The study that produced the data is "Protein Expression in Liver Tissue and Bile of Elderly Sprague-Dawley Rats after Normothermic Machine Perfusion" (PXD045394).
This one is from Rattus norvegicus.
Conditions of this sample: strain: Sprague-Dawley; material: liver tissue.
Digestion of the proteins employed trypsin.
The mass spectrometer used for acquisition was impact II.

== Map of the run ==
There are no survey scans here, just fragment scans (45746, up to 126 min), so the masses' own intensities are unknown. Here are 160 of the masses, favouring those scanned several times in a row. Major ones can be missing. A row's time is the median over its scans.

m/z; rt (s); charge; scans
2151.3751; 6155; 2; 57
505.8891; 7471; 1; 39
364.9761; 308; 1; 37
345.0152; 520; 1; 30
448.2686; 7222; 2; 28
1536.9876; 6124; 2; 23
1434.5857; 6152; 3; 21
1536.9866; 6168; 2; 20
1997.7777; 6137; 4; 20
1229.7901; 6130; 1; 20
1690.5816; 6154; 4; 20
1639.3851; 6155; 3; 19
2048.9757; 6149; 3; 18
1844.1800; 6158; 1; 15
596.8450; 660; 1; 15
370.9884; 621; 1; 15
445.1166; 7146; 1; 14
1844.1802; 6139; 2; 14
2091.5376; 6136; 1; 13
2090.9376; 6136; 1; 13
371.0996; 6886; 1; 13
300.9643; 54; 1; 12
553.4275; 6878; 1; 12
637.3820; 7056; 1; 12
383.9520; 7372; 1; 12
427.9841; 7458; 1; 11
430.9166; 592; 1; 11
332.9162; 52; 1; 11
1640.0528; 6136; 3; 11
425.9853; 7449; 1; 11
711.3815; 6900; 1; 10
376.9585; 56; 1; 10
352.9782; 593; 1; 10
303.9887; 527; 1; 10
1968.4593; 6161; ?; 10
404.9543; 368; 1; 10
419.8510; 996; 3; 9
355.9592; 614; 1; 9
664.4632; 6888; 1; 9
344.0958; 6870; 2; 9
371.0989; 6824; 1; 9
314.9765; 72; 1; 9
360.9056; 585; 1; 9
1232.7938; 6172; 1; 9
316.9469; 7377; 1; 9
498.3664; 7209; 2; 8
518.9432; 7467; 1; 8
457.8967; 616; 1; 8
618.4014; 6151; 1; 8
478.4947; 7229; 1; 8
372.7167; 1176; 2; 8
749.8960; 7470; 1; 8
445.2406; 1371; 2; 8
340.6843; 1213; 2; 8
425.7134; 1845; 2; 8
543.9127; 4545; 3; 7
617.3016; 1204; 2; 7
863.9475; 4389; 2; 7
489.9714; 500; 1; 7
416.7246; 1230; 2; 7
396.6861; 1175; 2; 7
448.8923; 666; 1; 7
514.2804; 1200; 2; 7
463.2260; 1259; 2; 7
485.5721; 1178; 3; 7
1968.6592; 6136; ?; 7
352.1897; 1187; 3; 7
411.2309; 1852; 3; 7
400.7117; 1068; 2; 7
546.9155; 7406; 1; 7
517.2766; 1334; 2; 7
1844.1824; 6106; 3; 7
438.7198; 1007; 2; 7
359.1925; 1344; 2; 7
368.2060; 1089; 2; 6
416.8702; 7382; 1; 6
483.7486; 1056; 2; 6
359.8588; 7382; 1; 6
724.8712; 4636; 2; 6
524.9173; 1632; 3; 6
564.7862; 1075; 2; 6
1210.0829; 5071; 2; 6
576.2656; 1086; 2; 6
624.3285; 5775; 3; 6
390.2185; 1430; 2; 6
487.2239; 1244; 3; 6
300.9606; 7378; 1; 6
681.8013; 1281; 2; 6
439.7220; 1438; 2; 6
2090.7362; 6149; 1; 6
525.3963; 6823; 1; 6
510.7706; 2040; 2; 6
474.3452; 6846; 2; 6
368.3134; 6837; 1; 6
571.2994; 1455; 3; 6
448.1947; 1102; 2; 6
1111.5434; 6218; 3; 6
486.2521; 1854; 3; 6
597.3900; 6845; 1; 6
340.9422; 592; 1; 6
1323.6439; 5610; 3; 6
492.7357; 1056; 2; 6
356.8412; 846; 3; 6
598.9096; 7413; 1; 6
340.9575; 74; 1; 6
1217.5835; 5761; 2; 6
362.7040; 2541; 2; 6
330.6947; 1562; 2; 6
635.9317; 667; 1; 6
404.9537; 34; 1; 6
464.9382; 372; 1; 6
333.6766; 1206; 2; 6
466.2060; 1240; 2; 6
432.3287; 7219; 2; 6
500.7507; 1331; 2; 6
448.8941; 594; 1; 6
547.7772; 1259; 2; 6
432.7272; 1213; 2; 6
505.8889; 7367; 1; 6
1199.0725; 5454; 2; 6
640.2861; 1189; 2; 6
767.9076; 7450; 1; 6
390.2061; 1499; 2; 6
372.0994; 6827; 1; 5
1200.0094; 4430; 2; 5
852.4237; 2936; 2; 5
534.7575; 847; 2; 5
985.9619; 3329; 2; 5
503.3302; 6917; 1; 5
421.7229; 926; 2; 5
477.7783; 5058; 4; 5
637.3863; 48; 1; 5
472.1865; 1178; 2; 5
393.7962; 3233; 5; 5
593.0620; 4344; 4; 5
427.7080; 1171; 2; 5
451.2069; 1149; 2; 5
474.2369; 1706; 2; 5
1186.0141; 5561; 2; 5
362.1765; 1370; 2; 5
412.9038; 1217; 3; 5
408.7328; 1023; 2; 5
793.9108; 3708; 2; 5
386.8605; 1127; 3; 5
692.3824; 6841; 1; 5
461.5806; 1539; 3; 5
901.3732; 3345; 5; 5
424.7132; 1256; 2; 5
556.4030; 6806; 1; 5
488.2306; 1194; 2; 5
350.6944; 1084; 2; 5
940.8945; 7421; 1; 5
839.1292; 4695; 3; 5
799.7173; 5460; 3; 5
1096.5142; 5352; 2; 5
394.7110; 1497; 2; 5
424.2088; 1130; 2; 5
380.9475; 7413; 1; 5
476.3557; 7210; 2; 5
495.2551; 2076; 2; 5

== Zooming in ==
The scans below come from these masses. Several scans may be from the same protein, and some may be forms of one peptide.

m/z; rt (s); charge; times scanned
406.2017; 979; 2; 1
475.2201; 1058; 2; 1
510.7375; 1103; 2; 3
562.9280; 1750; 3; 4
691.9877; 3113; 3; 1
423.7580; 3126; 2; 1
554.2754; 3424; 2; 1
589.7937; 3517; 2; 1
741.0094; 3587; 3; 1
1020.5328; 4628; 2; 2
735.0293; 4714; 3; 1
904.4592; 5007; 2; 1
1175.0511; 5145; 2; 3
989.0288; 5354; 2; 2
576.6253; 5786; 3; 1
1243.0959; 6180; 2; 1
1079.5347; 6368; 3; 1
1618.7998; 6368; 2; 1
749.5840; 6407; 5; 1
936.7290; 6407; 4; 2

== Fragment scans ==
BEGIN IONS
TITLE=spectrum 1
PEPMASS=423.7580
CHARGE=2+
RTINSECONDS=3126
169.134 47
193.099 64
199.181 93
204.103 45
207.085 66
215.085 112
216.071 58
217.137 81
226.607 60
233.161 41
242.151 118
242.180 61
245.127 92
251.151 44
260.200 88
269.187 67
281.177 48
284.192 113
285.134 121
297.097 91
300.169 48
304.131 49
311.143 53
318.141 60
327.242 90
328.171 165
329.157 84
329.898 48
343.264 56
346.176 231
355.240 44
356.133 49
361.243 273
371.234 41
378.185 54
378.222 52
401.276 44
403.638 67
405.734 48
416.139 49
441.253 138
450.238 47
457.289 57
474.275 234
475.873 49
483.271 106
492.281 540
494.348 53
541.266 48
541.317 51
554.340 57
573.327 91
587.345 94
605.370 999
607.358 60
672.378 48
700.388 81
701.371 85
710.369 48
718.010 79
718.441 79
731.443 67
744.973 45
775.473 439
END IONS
Proposed peptides:
1) AGLLMTLK [very strong, 99%]
Peak assignments:
260.200 → y(2)
361.243 → y(3)
492.281 → y(4)
605.370 → y(5)
718.441 → y(6)
775.473 → y(7)
242.151 → b(3)
355.240 → b(4)
474.275 → y(4)-H2O
327.242 → a(4)
328.171 → int(LMT-H2O)
346.176 → int(LMT)

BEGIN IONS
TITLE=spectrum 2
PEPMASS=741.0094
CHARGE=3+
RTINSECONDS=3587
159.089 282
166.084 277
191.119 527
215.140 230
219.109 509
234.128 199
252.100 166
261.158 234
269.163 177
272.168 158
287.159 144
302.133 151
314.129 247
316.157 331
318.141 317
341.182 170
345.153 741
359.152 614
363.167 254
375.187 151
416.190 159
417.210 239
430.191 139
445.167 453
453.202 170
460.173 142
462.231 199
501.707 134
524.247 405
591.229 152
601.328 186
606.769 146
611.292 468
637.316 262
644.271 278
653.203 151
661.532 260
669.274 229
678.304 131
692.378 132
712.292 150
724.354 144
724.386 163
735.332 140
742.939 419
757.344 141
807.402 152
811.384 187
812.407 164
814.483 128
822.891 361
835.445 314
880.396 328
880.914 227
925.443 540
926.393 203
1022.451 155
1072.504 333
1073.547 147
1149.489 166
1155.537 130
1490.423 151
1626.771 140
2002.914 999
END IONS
Proposed peptides:
1) FAGSVDPTMDKFNSSIAYDR [very strong, 99%]
Peak assignments:
453.202 → y(3)
524.247 → y(4)
724.354 → y(6)
811.384 → y(7)
925.443 → y(8)
1072.504 → y(9)
822.891 → y(14)^2
880.396 → y(15)^2
2002.914 → y(18)
219.109 → b(2)
363.167 → b(4)
462.231 → b(5)
1626.771 → y(14)-H2O
345.153 → b(4)-H2O
757.344 → b(8)-H2O
191.119 → a(2)
735.332 → prec-NH3^3
302.133 → int(SVD)
359.152 → int(GSVD)

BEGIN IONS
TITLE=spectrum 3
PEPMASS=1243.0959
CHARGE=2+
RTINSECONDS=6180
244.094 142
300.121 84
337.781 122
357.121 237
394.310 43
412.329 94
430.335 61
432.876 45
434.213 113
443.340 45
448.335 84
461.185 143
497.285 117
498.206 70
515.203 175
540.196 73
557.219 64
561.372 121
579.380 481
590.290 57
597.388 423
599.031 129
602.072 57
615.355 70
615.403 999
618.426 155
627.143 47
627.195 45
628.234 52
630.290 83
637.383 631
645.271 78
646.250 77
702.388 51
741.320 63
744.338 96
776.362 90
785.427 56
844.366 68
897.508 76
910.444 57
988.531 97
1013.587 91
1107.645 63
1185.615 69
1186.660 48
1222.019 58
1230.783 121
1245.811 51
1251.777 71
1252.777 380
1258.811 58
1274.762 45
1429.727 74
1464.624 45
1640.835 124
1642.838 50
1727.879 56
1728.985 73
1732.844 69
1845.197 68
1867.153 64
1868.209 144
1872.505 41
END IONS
Proposed peptides:
1) ENMAQALSPDMLATDLAYYLVR [weak, 60%]
Peak assignments:
897.508 → y(7)
1640.835 → y(14)
1727.879 → y(15)
244.094 → b(2)
645.271 → b(6)
357.121 → b(3)-H2O
628.234 → b(6)-NH3
741.320 → b(7)-NH3

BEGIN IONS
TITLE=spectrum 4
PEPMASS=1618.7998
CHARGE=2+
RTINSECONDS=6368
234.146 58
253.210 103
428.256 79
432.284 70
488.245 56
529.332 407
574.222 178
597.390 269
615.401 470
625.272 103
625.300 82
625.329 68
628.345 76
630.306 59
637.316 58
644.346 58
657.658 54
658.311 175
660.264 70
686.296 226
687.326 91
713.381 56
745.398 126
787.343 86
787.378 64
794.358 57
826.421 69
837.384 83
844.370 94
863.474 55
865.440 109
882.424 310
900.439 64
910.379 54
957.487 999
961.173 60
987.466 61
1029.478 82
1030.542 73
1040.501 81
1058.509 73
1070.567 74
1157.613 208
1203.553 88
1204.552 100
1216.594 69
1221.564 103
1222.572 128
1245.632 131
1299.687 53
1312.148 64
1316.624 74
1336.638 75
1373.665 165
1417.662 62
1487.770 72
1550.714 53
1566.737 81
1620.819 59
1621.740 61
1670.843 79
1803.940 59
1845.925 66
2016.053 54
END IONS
Proposed peptides:
1) GGVDDEITLSAYITMALLESSLPDTDPVVSK [very strong, 99%]
Peak assignments:
234.146 → y(2)
432.284 → y(4)
529.332 → y(5)
745.398 → y(7)
957.487 → y(9)
1070.567 → y(10)
1157.613 → y(11)
1373.665 → y(13)
2016.053 → y(19)
686.296 → b(7)
787.343 → b(8)
900.439 → b(9)
987.466 → b(10)
1058.509 → b(11)
1221.564 → b(12)
1566.737 → b(15)
882.424 → b(9)-H2O
1040.501 → b(11)-H2O
1203.553 → b(12)-H2O
1316.624 → b(13)-H2O
1417.662 → b(14)-H2O
1845.925 → b(18)-H2O
1204.552 → b(12)-H2O+i
1222.572 → b(12)+i

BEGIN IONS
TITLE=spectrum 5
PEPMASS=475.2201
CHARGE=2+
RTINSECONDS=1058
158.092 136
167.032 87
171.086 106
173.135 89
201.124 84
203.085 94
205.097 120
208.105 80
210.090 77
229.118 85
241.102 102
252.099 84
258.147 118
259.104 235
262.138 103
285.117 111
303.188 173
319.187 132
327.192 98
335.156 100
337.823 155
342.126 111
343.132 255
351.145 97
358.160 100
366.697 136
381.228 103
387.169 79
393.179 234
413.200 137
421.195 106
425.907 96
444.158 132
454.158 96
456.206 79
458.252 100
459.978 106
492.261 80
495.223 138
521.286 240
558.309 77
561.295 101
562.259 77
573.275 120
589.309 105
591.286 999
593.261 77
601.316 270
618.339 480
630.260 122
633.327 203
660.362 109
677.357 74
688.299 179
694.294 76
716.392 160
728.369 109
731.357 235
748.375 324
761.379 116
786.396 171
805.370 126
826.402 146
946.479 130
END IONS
Proposed peptides:
1) GSVDPTMDK [strong, 95%]
Peak assignments:
262.138 → y(2)
393.179 → y(3)
591.286 → y(5)
805.370 → y(7)
456.206 → b(5)
688.299 → b(7)
573.275 → y(5)-H2O

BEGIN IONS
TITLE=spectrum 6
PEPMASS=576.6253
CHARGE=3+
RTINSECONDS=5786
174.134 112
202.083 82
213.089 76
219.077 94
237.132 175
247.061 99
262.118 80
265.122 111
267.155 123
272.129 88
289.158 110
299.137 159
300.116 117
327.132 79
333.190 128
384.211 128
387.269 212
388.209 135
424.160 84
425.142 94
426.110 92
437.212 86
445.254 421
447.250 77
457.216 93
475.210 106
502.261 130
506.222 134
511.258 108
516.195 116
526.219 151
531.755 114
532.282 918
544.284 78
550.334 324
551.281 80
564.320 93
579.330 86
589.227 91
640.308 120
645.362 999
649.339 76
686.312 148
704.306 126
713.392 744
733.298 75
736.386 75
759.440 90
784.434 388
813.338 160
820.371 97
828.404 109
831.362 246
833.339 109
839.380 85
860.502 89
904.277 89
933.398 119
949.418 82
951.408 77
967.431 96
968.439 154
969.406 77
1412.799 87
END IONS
Proposed peptides:
1) SPDMLATDLAYYLVR [strong, 90%]
Peak assignments:
387.269 → y(3)
550.334 → y(4)
713.392 → y(5)
784.434 → y(6)
300.116 → b(3)
831.362 → b(8)
267.155 → y(4)-NH3^2
384.211 → y(6)-NH3^2
813.338 → b(8)-H2O
272.129 → a(3)

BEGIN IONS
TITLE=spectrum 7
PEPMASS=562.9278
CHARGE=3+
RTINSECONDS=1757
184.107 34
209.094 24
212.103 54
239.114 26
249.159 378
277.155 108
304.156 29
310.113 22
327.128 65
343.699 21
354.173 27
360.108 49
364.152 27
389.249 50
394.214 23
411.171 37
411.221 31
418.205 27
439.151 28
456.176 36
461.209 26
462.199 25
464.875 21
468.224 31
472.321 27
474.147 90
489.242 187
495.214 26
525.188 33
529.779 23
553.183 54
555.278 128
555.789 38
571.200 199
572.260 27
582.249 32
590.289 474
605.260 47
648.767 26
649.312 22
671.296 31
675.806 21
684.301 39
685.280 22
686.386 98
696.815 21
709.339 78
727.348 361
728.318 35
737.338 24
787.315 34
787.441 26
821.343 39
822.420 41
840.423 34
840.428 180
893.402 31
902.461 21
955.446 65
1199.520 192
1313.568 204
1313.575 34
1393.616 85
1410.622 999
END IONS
Proposed peptides:
1) LYPNDEDIHTANER [very strong, 99%]
Peak assignments:
304.156 → y(2)
418.205 → y(3)
489.242 → y(4)
590.289 → y(5)
727.348 → y(6)
840.428 → y(7)
955.446 → y(8)
1199.520 → y(10)
1313.575 → y(11)
1410.622 → y(12)
277.155 → b(2)
709.339 → y(6)-H2O
822.420 → y(7)-H2O
648.767 → y(11)-NH3^2
1393.616 → y(12)-NH3
696.815 → y(12)-H2O^2
249.159 → a(2)
184.107 → int(PN-CO)
212.103 → int(PN)
239.114 → int(HT)
327.128 → int(PND)
456.176 → int(PNDE)
474.147 → int(NDED)
571.200 → int(PNDED)

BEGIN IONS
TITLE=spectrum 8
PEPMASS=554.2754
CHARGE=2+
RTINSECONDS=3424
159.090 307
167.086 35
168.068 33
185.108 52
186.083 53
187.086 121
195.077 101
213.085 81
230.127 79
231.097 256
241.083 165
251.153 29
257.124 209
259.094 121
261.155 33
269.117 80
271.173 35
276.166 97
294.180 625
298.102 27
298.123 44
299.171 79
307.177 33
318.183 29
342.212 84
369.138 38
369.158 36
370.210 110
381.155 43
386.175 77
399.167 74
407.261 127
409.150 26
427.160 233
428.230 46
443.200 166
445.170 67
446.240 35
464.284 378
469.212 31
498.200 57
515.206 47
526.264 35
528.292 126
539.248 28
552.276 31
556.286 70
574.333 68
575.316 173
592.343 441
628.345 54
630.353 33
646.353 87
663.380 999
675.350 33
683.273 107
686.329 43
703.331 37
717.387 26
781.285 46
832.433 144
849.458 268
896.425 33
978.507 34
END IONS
Proposed peptides:
1) EEWAQGIFK [very strong, 99%]
Peak assignments:
294.180 → y(2)
407.261 → y(3)
464.284 → y(4)
592.343 → y(5)
663.380 → y(6)
849.458 → y(7)
978.507 → y(8)
259.094 → b(2)
445.170 → b(3)
575.316 → y(5)-NH3
646.353 → y(6)-NH3
832.433 → y(7)-NH3
241.083 → b(2)-H2O
427.160 → b(3)-H2O
498.200 → b(4)-H2O
683.273 → b(6)-H2O
231.097 → a(2)
257.124 → int(AQG)
299.171 → int(QGI)
370.210 → int(AQGI)
443.200 → int(WAQG)
446.240 → int(QGIF)
159.090 → imm(W)

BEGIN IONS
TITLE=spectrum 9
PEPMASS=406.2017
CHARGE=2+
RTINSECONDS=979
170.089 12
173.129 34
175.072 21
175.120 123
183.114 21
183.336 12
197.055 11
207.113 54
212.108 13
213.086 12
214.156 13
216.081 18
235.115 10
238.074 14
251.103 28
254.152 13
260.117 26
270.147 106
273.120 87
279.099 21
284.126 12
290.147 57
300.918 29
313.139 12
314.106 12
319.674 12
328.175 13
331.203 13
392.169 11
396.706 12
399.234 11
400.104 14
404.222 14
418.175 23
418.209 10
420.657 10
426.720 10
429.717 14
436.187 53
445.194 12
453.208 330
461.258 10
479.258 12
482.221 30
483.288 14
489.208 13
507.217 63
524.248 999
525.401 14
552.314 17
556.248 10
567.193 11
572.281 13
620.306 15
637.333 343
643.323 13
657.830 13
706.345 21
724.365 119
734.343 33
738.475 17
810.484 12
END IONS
Compared with scan 2, this peptide measures about 1409.62 Da lighter. The peaks in common include that scan's y(3), y(4) and y(6).
Proposed peptides:
1) SSIAYDR [very strong, 99%]
Peak assignments:
175.120 → y(1)
290.147 → y(2)
453.208 → y(3)
524.248 → y(4)
637.333 → y(5)
724.365 → y(6)
175.072 → b(2)
273.120 → y(2)-NH3
436.187 → y(3)-NH3
507.217 → y(4)-NH3
620.306 → y(5)-NH3
270.147 → b(3)-H2O
251.103 → int(YD-CO)
279.099 → int(YD)

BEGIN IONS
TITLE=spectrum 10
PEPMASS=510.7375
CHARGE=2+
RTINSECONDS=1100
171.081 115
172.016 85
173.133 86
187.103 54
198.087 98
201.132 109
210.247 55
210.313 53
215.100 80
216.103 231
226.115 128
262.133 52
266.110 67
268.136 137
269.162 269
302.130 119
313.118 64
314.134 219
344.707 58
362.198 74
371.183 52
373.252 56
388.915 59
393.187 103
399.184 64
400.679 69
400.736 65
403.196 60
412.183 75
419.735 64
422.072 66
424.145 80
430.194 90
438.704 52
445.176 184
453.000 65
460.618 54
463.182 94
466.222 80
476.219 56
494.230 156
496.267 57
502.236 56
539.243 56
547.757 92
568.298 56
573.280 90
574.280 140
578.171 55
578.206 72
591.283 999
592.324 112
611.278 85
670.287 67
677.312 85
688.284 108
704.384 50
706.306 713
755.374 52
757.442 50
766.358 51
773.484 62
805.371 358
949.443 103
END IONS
Compared with scan 5, the neutral mass is about 71.03 Da heavier. Shared peaks include that scan's y(3), y(5) and y(7).
Proposed peptides:
1) AGSVDPTMDK [very strong, 99%]
Peak assignments:
393.187 → y(3)
494.230 → y(4)
591.283 → y(5)
706.306 → y(6)
805.371 → y(7)
403.196 → y(7)^2
949.443 → y(9)
430.194 → b(5)
476.219 → y(4)-H2O
573.280 → y(5)-H2O
688.284 → y(6)-H2O
466.222 → y(9)-H2O^2
198.087 → b(3)-H2O
412.183 → b(5)-H2O
314.134 → int(DPT)
445.176 → int(DPTM)

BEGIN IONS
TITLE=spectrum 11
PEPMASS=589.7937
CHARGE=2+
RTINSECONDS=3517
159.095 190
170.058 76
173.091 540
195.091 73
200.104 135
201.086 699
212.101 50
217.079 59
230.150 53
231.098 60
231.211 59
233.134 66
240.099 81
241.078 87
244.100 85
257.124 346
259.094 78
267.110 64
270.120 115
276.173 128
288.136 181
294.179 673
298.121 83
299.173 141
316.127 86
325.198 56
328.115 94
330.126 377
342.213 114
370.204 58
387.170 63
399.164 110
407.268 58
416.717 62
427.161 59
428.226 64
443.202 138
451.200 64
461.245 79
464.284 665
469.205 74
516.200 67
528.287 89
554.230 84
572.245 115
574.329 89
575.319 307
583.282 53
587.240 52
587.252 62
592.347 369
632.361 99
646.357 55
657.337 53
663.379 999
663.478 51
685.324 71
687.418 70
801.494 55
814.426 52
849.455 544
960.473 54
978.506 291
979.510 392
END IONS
Compared with scan 8, the neutral mass is about 71.04 Da heavier. The peaks in common include that scan's y(2), y(3), y(4), y(5), y(6), y(7) and y(8). Shifted by that mass: scan 8's b(2) to 330.126 (b(3) here), b(3) to 516.200 (b(4) here).
Proposed peptides:
1) AEEWAQGIFK [very strong, 99%]
Peak assignments:
294.179 → y(2)
407.268 → y(3)
464.284 → y(4)
592.347 → y(5)
663.379 → y(6)
849.455 → y(7)
978.506 → y(8)
201.086 → b(2)
330.126 → b(3)
516.200 → b(4)
587.240 → b(5)
575.319 → y(5)-NH3
646.357 → y(6)-NH3
416.717 → y(7)-NH3^2
960.473 → y(8)-H2O
173.091 → a(2)
200.104 → int(AQ)
257.124 → int(AQG)
316.127 → int(EW)
370.204 → int(AQGI)
443.202 → int(WAQG)

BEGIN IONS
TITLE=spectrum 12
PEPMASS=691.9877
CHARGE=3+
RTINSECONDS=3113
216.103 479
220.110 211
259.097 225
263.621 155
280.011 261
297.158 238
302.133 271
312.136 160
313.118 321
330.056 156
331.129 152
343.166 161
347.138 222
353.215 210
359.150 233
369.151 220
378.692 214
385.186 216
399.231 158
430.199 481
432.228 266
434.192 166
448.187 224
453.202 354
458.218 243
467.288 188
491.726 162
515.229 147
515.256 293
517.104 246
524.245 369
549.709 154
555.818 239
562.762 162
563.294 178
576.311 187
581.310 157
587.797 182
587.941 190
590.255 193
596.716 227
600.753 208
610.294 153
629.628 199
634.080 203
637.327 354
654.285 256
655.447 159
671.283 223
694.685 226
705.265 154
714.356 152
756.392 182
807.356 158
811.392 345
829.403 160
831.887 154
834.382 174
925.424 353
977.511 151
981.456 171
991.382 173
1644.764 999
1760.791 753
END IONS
Compared with scan 2, the neutral mass is about 147.07 Da lighter. Shared peaks include that scan's y(3), y(4), y(7) and y(8).
Proposed peptides:
1) AGSVDPTMDKFNSSIAYDR [strong, 90%]
Peak assignments:
453.202 → y(3)
524.245 → y(4)
637.327 → y(5)
811.392 → y(7)
925.424 → y(8)
1644.764 → y(14)
430.199 → b(5)
297.158 → b(4)-H2O
302.133 → int(SVD)

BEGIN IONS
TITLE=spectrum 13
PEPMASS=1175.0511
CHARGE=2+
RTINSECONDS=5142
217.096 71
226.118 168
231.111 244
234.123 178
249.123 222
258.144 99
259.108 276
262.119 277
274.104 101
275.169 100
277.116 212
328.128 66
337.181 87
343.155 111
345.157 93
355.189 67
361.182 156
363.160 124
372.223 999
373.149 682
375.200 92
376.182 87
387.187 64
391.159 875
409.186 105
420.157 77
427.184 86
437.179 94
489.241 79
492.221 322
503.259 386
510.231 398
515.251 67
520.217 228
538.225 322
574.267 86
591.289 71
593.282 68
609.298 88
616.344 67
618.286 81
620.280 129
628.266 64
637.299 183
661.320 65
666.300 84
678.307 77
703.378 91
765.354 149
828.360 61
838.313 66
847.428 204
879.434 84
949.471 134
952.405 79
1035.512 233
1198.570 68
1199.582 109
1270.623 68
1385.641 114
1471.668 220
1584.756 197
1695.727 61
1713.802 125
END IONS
Proposed peptides:
1) EFNFVQLSDAYSTGSSLMPQK [very strong, 99%]
Peak assignments:
275.169 → y(2)
372.223 → y(3)
503.259 → y(4)
616.344 → y(5)
703.378 → y(6)
847.428 → y(8)
1035.512 → y(10)
1198.570 → y(11)
1471.668 → y(14)
1584.756 → y(15)
277.116 → b(2)
391.159 → b(3)
538.225 → b(4)
637.299 → b(5)
765.354 → b(6)
258.144 → y(2)-NH3
259.108 → b(2)-H2O
373.149 → b(3)-H2O
520.217 → b(4)-H2O
249.123 → a(2)
363.160 → a(3)
510.231 → a(4)
609.298 → a(5)
226.118 → int(PQ)
234.123 → int(FN-CO)
262.119 → int(FN)
274.104 → int(SDA)
375.200 → int(FVQ)
387.187 → int(LSDA)
409.186 → int(FNF)
489.241 → int(NFVQ)

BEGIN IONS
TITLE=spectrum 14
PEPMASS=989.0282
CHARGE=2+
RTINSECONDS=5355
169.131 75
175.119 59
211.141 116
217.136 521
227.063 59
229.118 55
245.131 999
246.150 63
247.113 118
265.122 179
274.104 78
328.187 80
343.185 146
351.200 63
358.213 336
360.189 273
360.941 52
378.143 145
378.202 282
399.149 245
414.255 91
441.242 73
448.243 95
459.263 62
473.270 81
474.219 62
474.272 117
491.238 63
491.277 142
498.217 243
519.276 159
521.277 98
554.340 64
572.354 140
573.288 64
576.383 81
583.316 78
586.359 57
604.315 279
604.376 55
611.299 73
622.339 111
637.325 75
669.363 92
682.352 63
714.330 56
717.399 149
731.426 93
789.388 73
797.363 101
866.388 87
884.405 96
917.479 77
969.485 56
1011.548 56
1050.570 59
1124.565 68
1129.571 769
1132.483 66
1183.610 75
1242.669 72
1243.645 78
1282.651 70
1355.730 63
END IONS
Proposed peptides:
1) MLIYTILPDGEVIADSVK [very strong, 99%]
Peak assignments:
448.243 → y(4)
519.276 → y(5)
731.426 → y(7)
917.479 → y(9)
1129.571 → y(11)
1242.669 → y(12)
1355.730 → y(13)
245.131 → b(2)
358.213 → b(3)
521.277 → b(4)
622.339 → b(5)
669.363 → y(13)-H2O^2
604.315 → b(5)-H2O
717.399 → b(6)-H2O
217.136 → a(2)
229.118 → int(EV)
274.104 → int(ADS)
360.189 → int(IYT-H2O)
378.202 → int(IYT)
399.149 → int(PDGE)
498.217 → int(PDGEV)
611.299 → int(PDGEVI)

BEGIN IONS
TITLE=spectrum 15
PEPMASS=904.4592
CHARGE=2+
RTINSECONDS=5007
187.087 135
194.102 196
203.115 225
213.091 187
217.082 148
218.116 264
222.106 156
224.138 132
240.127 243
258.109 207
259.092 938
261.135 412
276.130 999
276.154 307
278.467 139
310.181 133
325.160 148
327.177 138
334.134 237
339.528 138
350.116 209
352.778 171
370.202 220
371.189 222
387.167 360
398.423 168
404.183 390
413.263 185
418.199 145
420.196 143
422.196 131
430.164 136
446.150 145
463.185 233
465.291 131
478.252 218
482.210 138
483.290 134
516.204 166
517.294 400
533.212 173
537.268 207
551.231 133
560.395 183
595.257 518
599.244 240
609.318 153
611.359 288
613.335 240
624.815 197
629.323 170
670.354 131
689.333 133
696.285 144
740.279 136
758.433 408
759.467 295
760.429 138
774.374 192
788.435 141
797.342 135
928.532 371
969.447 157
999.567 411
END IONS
Proposed peptides:
1) EEFQQFAGILQAGIEK [strong, 90%]
Peak assignments:
276.154 → y(2)
517.294 → y(5)
758.433 → y(7)
928.532 → y(9)
999.567 → y(10)
259.092 → b(2)
516.204 → b(4)-H2O
276.130 → int(FAG)
371.189 → int(AGIE)

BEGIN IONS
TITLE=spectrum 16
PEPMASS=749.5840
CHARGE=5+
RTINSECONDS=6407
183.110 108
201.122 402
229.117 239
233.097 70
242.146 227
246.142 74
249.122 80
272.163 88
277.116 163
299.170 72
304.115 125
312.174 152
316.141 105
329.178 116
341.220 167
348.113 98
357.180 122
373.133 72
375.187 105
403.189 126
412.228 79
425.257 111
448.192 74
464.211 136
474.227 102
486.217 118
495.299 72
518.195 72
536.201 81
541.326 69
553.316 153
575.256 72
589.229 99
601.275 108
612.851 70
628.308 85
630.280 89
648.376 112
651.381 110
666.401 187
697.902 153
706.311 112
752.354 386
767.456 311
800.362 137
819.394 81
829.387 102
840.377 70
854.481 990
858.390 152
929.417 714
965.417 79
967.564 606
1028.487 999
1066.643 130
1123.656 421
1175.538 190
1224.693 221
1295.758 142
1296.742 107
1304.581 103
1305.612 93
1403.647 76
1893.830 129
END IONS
Proposed peptides:
1) DLQEDKEAVFEVSDTMTAVLQVATGVISTLQIHR [very strong, 99%]
Peak assignments:
312.174 → y(2)
425.257 → y(3)
553.316 → y(4)
666.401 → y(5)
767.456 → y(6)
854.481 → y(7)
967.564 → y(8)
1066.643 → y(9)
1123.656 → y(10)
1224.693 → y(11)
612.851 → y(11)^2
1295.758 → y(12)
648.376 → y(12)^2
697.902 → y(13)^2
229.117 → b(2)
357.180 → b(3)
486.217 → b(4)
858.390 → b(7)
929.417 → b(8)
1028.487 → b(9)
1175.538 → b(10)
1304.581 → b(11)
1403.647 → b(12)
840.377 → b(7)-H2O
201.122 → a(2)
329.178 → a(3)
233.097 → int(TM)
242.146 → int(LQ)
249.122 → int(FE-CO)
277.116 → int(FE)
299.170 → int(QVA)
304.115 → int(SDT)
373.133 → int(QED)

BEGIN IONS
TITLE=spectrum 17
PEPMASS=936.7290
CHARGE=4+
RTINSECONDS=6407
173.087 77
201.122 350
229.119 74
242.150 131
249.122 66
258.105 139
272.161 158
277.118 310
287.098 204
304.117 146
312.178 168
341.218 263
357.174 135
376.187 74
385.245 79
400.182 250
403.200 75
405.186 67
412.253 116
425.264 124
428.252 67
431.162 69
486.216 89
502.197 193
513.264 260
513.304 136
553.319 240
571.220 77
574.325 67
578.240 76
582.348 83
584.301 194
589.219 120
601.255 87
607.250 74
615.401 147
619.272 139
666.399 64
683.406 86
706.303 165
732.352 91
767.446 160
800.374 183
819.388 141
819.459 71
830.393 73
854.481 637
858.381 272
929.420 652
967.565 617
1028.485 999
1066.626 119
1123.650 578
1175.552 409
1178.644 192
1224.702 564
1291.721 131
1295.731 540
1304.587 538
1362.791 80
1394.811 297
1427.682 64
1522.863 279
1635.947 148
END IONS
Same neutral mass as scan 16, at another charge and at about the same time. Shared peaks include that scan's y(5), y(6), y(7), y(8), y(9), y(10), y(11) and y(12).
Proposed peptides:
1) DLQEDKEAVFEVSDTMTAVLQVATGVISTLQIHR [very strong, 99%]
Peak assignments:
312.178 → y(2)
425.264 → y(3)
553.319 → y(4)
666.399 → y(5)
767.446 → y(6)
854.481 → y(7)
967.565 → y(8)
1066.626 → y(9)
1123.650 → y(10)
1224.702 → y(11)
1295.731 → y(12)
1394.811 → y(13)
1522.863 → y(14)
1635.947 → y(15)
229.119 → b(2)
357.174 → b(3)
486.216 → b(4)
601.255 → b(5)
858.381 → b(7)
929.420 → b(8)
1028.485 → b(9)
1175.552 → b(10)
1304.587 → b(11)
201.122 → a(2)
242.150 → int(LQ)
249.122 → int(FE-CO)
258.105 → int(QE)
272.161 → int(TAV)
277.118 → int(FE)
341.218 → int(VLQ)
376.187 → int(VFE)
385.245 → int(TAVL)
403.200 → int(MTAV)
412.253 → int(AVLQ)

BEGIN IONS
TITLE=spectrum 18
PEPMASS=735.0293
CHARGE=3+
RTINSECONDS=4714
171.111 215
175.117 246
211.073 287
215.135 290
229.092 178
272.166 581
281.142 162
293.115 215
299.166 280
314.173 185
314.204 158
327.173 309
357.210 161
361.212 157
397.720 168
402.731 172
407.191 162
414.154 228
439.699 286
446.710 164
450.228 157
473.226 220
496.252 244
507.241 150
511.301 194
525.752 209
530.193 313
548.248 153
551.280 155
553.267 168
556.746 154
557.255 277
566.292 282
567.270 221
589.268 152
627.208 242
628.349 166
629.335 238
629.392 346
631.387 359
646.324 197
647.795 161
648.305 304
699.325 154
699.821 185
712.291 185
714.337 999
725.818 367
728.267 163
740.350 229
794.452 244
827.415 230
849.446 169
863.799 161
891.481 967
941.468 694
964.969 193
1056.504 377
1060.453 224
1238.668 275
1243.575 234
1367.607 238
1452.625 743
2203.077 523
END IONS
Proposed peptides:
1) [-17.0265]-QSGVKEEHSFTVMEFVLPR [strong, 90%]
Peak assignments:
175.117 → y(1)
272.166 → y(2)
631.387 → y(5)
891.481 → y(7)
1238.668 → y(10)
439.699 → b(8)^2
556.746 → b(10)^2
548.248 → b(10)-NH3^2
647.795 → b(12)-H2O^2
648.305 → b(12)-NH3^2
2203.077 → prec

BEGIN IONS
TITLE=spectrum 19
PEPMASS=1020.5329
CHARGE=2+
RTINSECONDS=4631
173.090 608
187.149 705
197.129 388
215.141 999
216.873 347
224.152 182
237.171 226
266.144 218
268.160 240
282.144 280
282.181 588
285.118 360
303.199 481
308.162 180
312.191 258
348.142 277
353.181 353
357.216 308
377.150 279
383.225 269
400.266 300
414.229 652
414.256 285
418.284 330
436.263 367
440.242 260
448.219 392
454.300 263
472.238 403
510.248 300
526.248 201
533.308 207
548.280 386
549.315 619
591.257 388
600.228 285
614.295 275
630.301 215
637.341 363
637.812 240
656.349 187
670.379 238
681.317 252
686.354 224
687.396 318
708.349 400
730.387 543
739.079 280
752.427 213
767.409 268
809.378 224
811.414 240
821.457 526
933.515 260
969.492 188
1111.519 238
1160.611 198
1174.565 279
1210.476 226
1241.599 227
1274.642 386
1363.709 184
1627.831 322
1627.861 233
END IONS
Proposed peptides:
1) LTAQPAPSPEDLALSMGTIK [weak, 60%]
Peak assignments:
549.315 → y(5)
1274.642 → y(12)
215.141 → b(2)
414.229 → b(4)
197.129 → b(2)-H2O

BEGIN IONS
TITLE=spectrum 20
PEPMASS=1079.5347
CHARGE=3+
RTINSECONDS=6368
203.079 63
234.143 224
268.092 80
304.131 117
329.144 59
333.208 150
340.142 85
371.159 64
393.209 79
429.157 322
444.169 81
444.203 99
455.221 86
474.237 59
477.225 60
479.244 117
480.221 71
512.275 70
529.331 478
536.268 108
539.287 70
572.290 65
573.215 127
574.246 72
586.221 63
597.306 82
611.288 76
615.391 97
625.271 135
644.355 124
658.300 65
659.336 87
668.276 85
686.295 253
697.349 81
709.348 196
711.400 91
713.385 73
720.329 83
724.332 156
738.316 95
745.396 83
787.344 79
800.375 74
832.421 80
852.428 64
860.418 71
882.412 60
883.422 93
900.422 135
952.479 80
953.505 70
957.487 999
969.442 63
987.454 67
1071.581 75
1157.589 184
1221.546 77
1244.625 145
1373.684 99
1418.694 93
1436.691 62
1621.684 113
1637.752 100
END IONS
The same neutral mass as scan 4, in a different charge state and at about the same time. Shared peaks include scan 4's b(10), b(12), y(2), y(5), y(7), y(9), y(11) and y(13).
Proposed peptides:
1) GGVDDEITLSAYITMALLESSLPDTDPVVSK [very strong, 99%]
Peak assignments:
234.143 → y(2)
333.208 → y(3)
529.331 → y(5)
644.355 → y(6)
745.396 → y(7)
860.418 → y(8)
957.487 → y(9)
479.244 → y(9)^2
1157.589 → y(11)
1244.625 → y(12)
1373.684 → y(13)
329.144 → b(4)
444.169 → b(5)
573.215 → b(6)
686.295 → b(7)
787.344 → b(8)
900.422 → b(9)
987.454 → b(10)
1221.546 → b(12)
1637.752 → b(16)
668.276 → b(7)-H2O
882.412 → b(9)-H2O
969.442 → b(10)-H2O
658.300 → a(7)
304.131 → int(TMA)
429.157 → int(PDTD)

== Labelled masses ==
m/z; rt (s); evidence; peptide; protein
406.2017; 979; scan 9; SSIAYDR; Asl
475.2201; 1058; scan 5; GSVDPTMDK; Asl
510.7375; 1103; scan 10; AGSVDPTMDK; Asl
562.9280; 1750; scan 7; LYPNDEDIHTANER; Asl
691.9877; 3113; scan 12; AGSVDPTMDKFNSSIAYDR; Asl
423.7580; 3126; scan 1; AGLLMTLK; Asl
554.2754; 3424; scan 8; EEWAQGIFK; Asl
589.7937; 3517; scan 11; AEEWAQGIFK; Asl
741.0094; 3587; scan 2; FAGSVDPTMDKFNSSIAYDR; Asl
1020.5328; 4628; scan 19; LTAQPAPSPEDLALSMGTIK (uncertain); A1i3 (or a close relative), if the peptide is right
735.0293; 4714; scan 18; [-17.0265]-QSGVKEEHSFTVMEFVLPR; A1i3 (or a close relative)
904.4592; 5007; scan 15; EEFQQFAGILQAGIEK; Cryz
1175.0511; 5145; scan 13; EFNFVQLSDAYSTGSSLMPQK; Asl
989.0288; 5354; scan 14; MLIYTILPDGEVIADSVK; A1i3 (or a close relative)
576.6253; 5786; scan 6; SPDMLATDLAYYLVR; Asl
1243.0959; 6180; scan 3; ENMAQALSPDMLATDLAYYLVR (uncertain); Asl, if the peptide is right
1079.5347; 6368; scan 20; GGVDDEITLSAYITMALLESSLPDTDPVVSK; A1i3 (or a close relative)
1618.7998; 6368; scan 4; GGVDDEITLSAYITMALLESSLPDTDPVVSK; A1i3 (or a close relative)
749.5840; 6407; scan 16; DLQEDKEAVFEVSDTMTAVLQVATGVISTLQIHR; Asl
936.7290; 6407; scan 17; DLQEDKEAVFEVSDTMTAVLQVATGVISTLQIHR; Asl

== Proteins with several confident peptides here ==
- Scans 1, 2, 5, 6, 7, 8, 9, 10, 11, 12, 13, 16 and 17: 12 peptides of Argininosuccinate lyase (Asl, P20673). These scans cover residues 13-32, 71-94, 267-287, 308-315, 324-357 and 365-379 of its 461 residues. Scan 3 may belong here too.
- Scans 4, 14, 18 and 20: 3 peptides of Alpha-1-inhibitor 3 (A1i3, P14046). These scans cover residues 210-228, 540-557 and 1096-1126 of its 1477 residues. Each could also come from a close relative. Scan 19 may belong here too.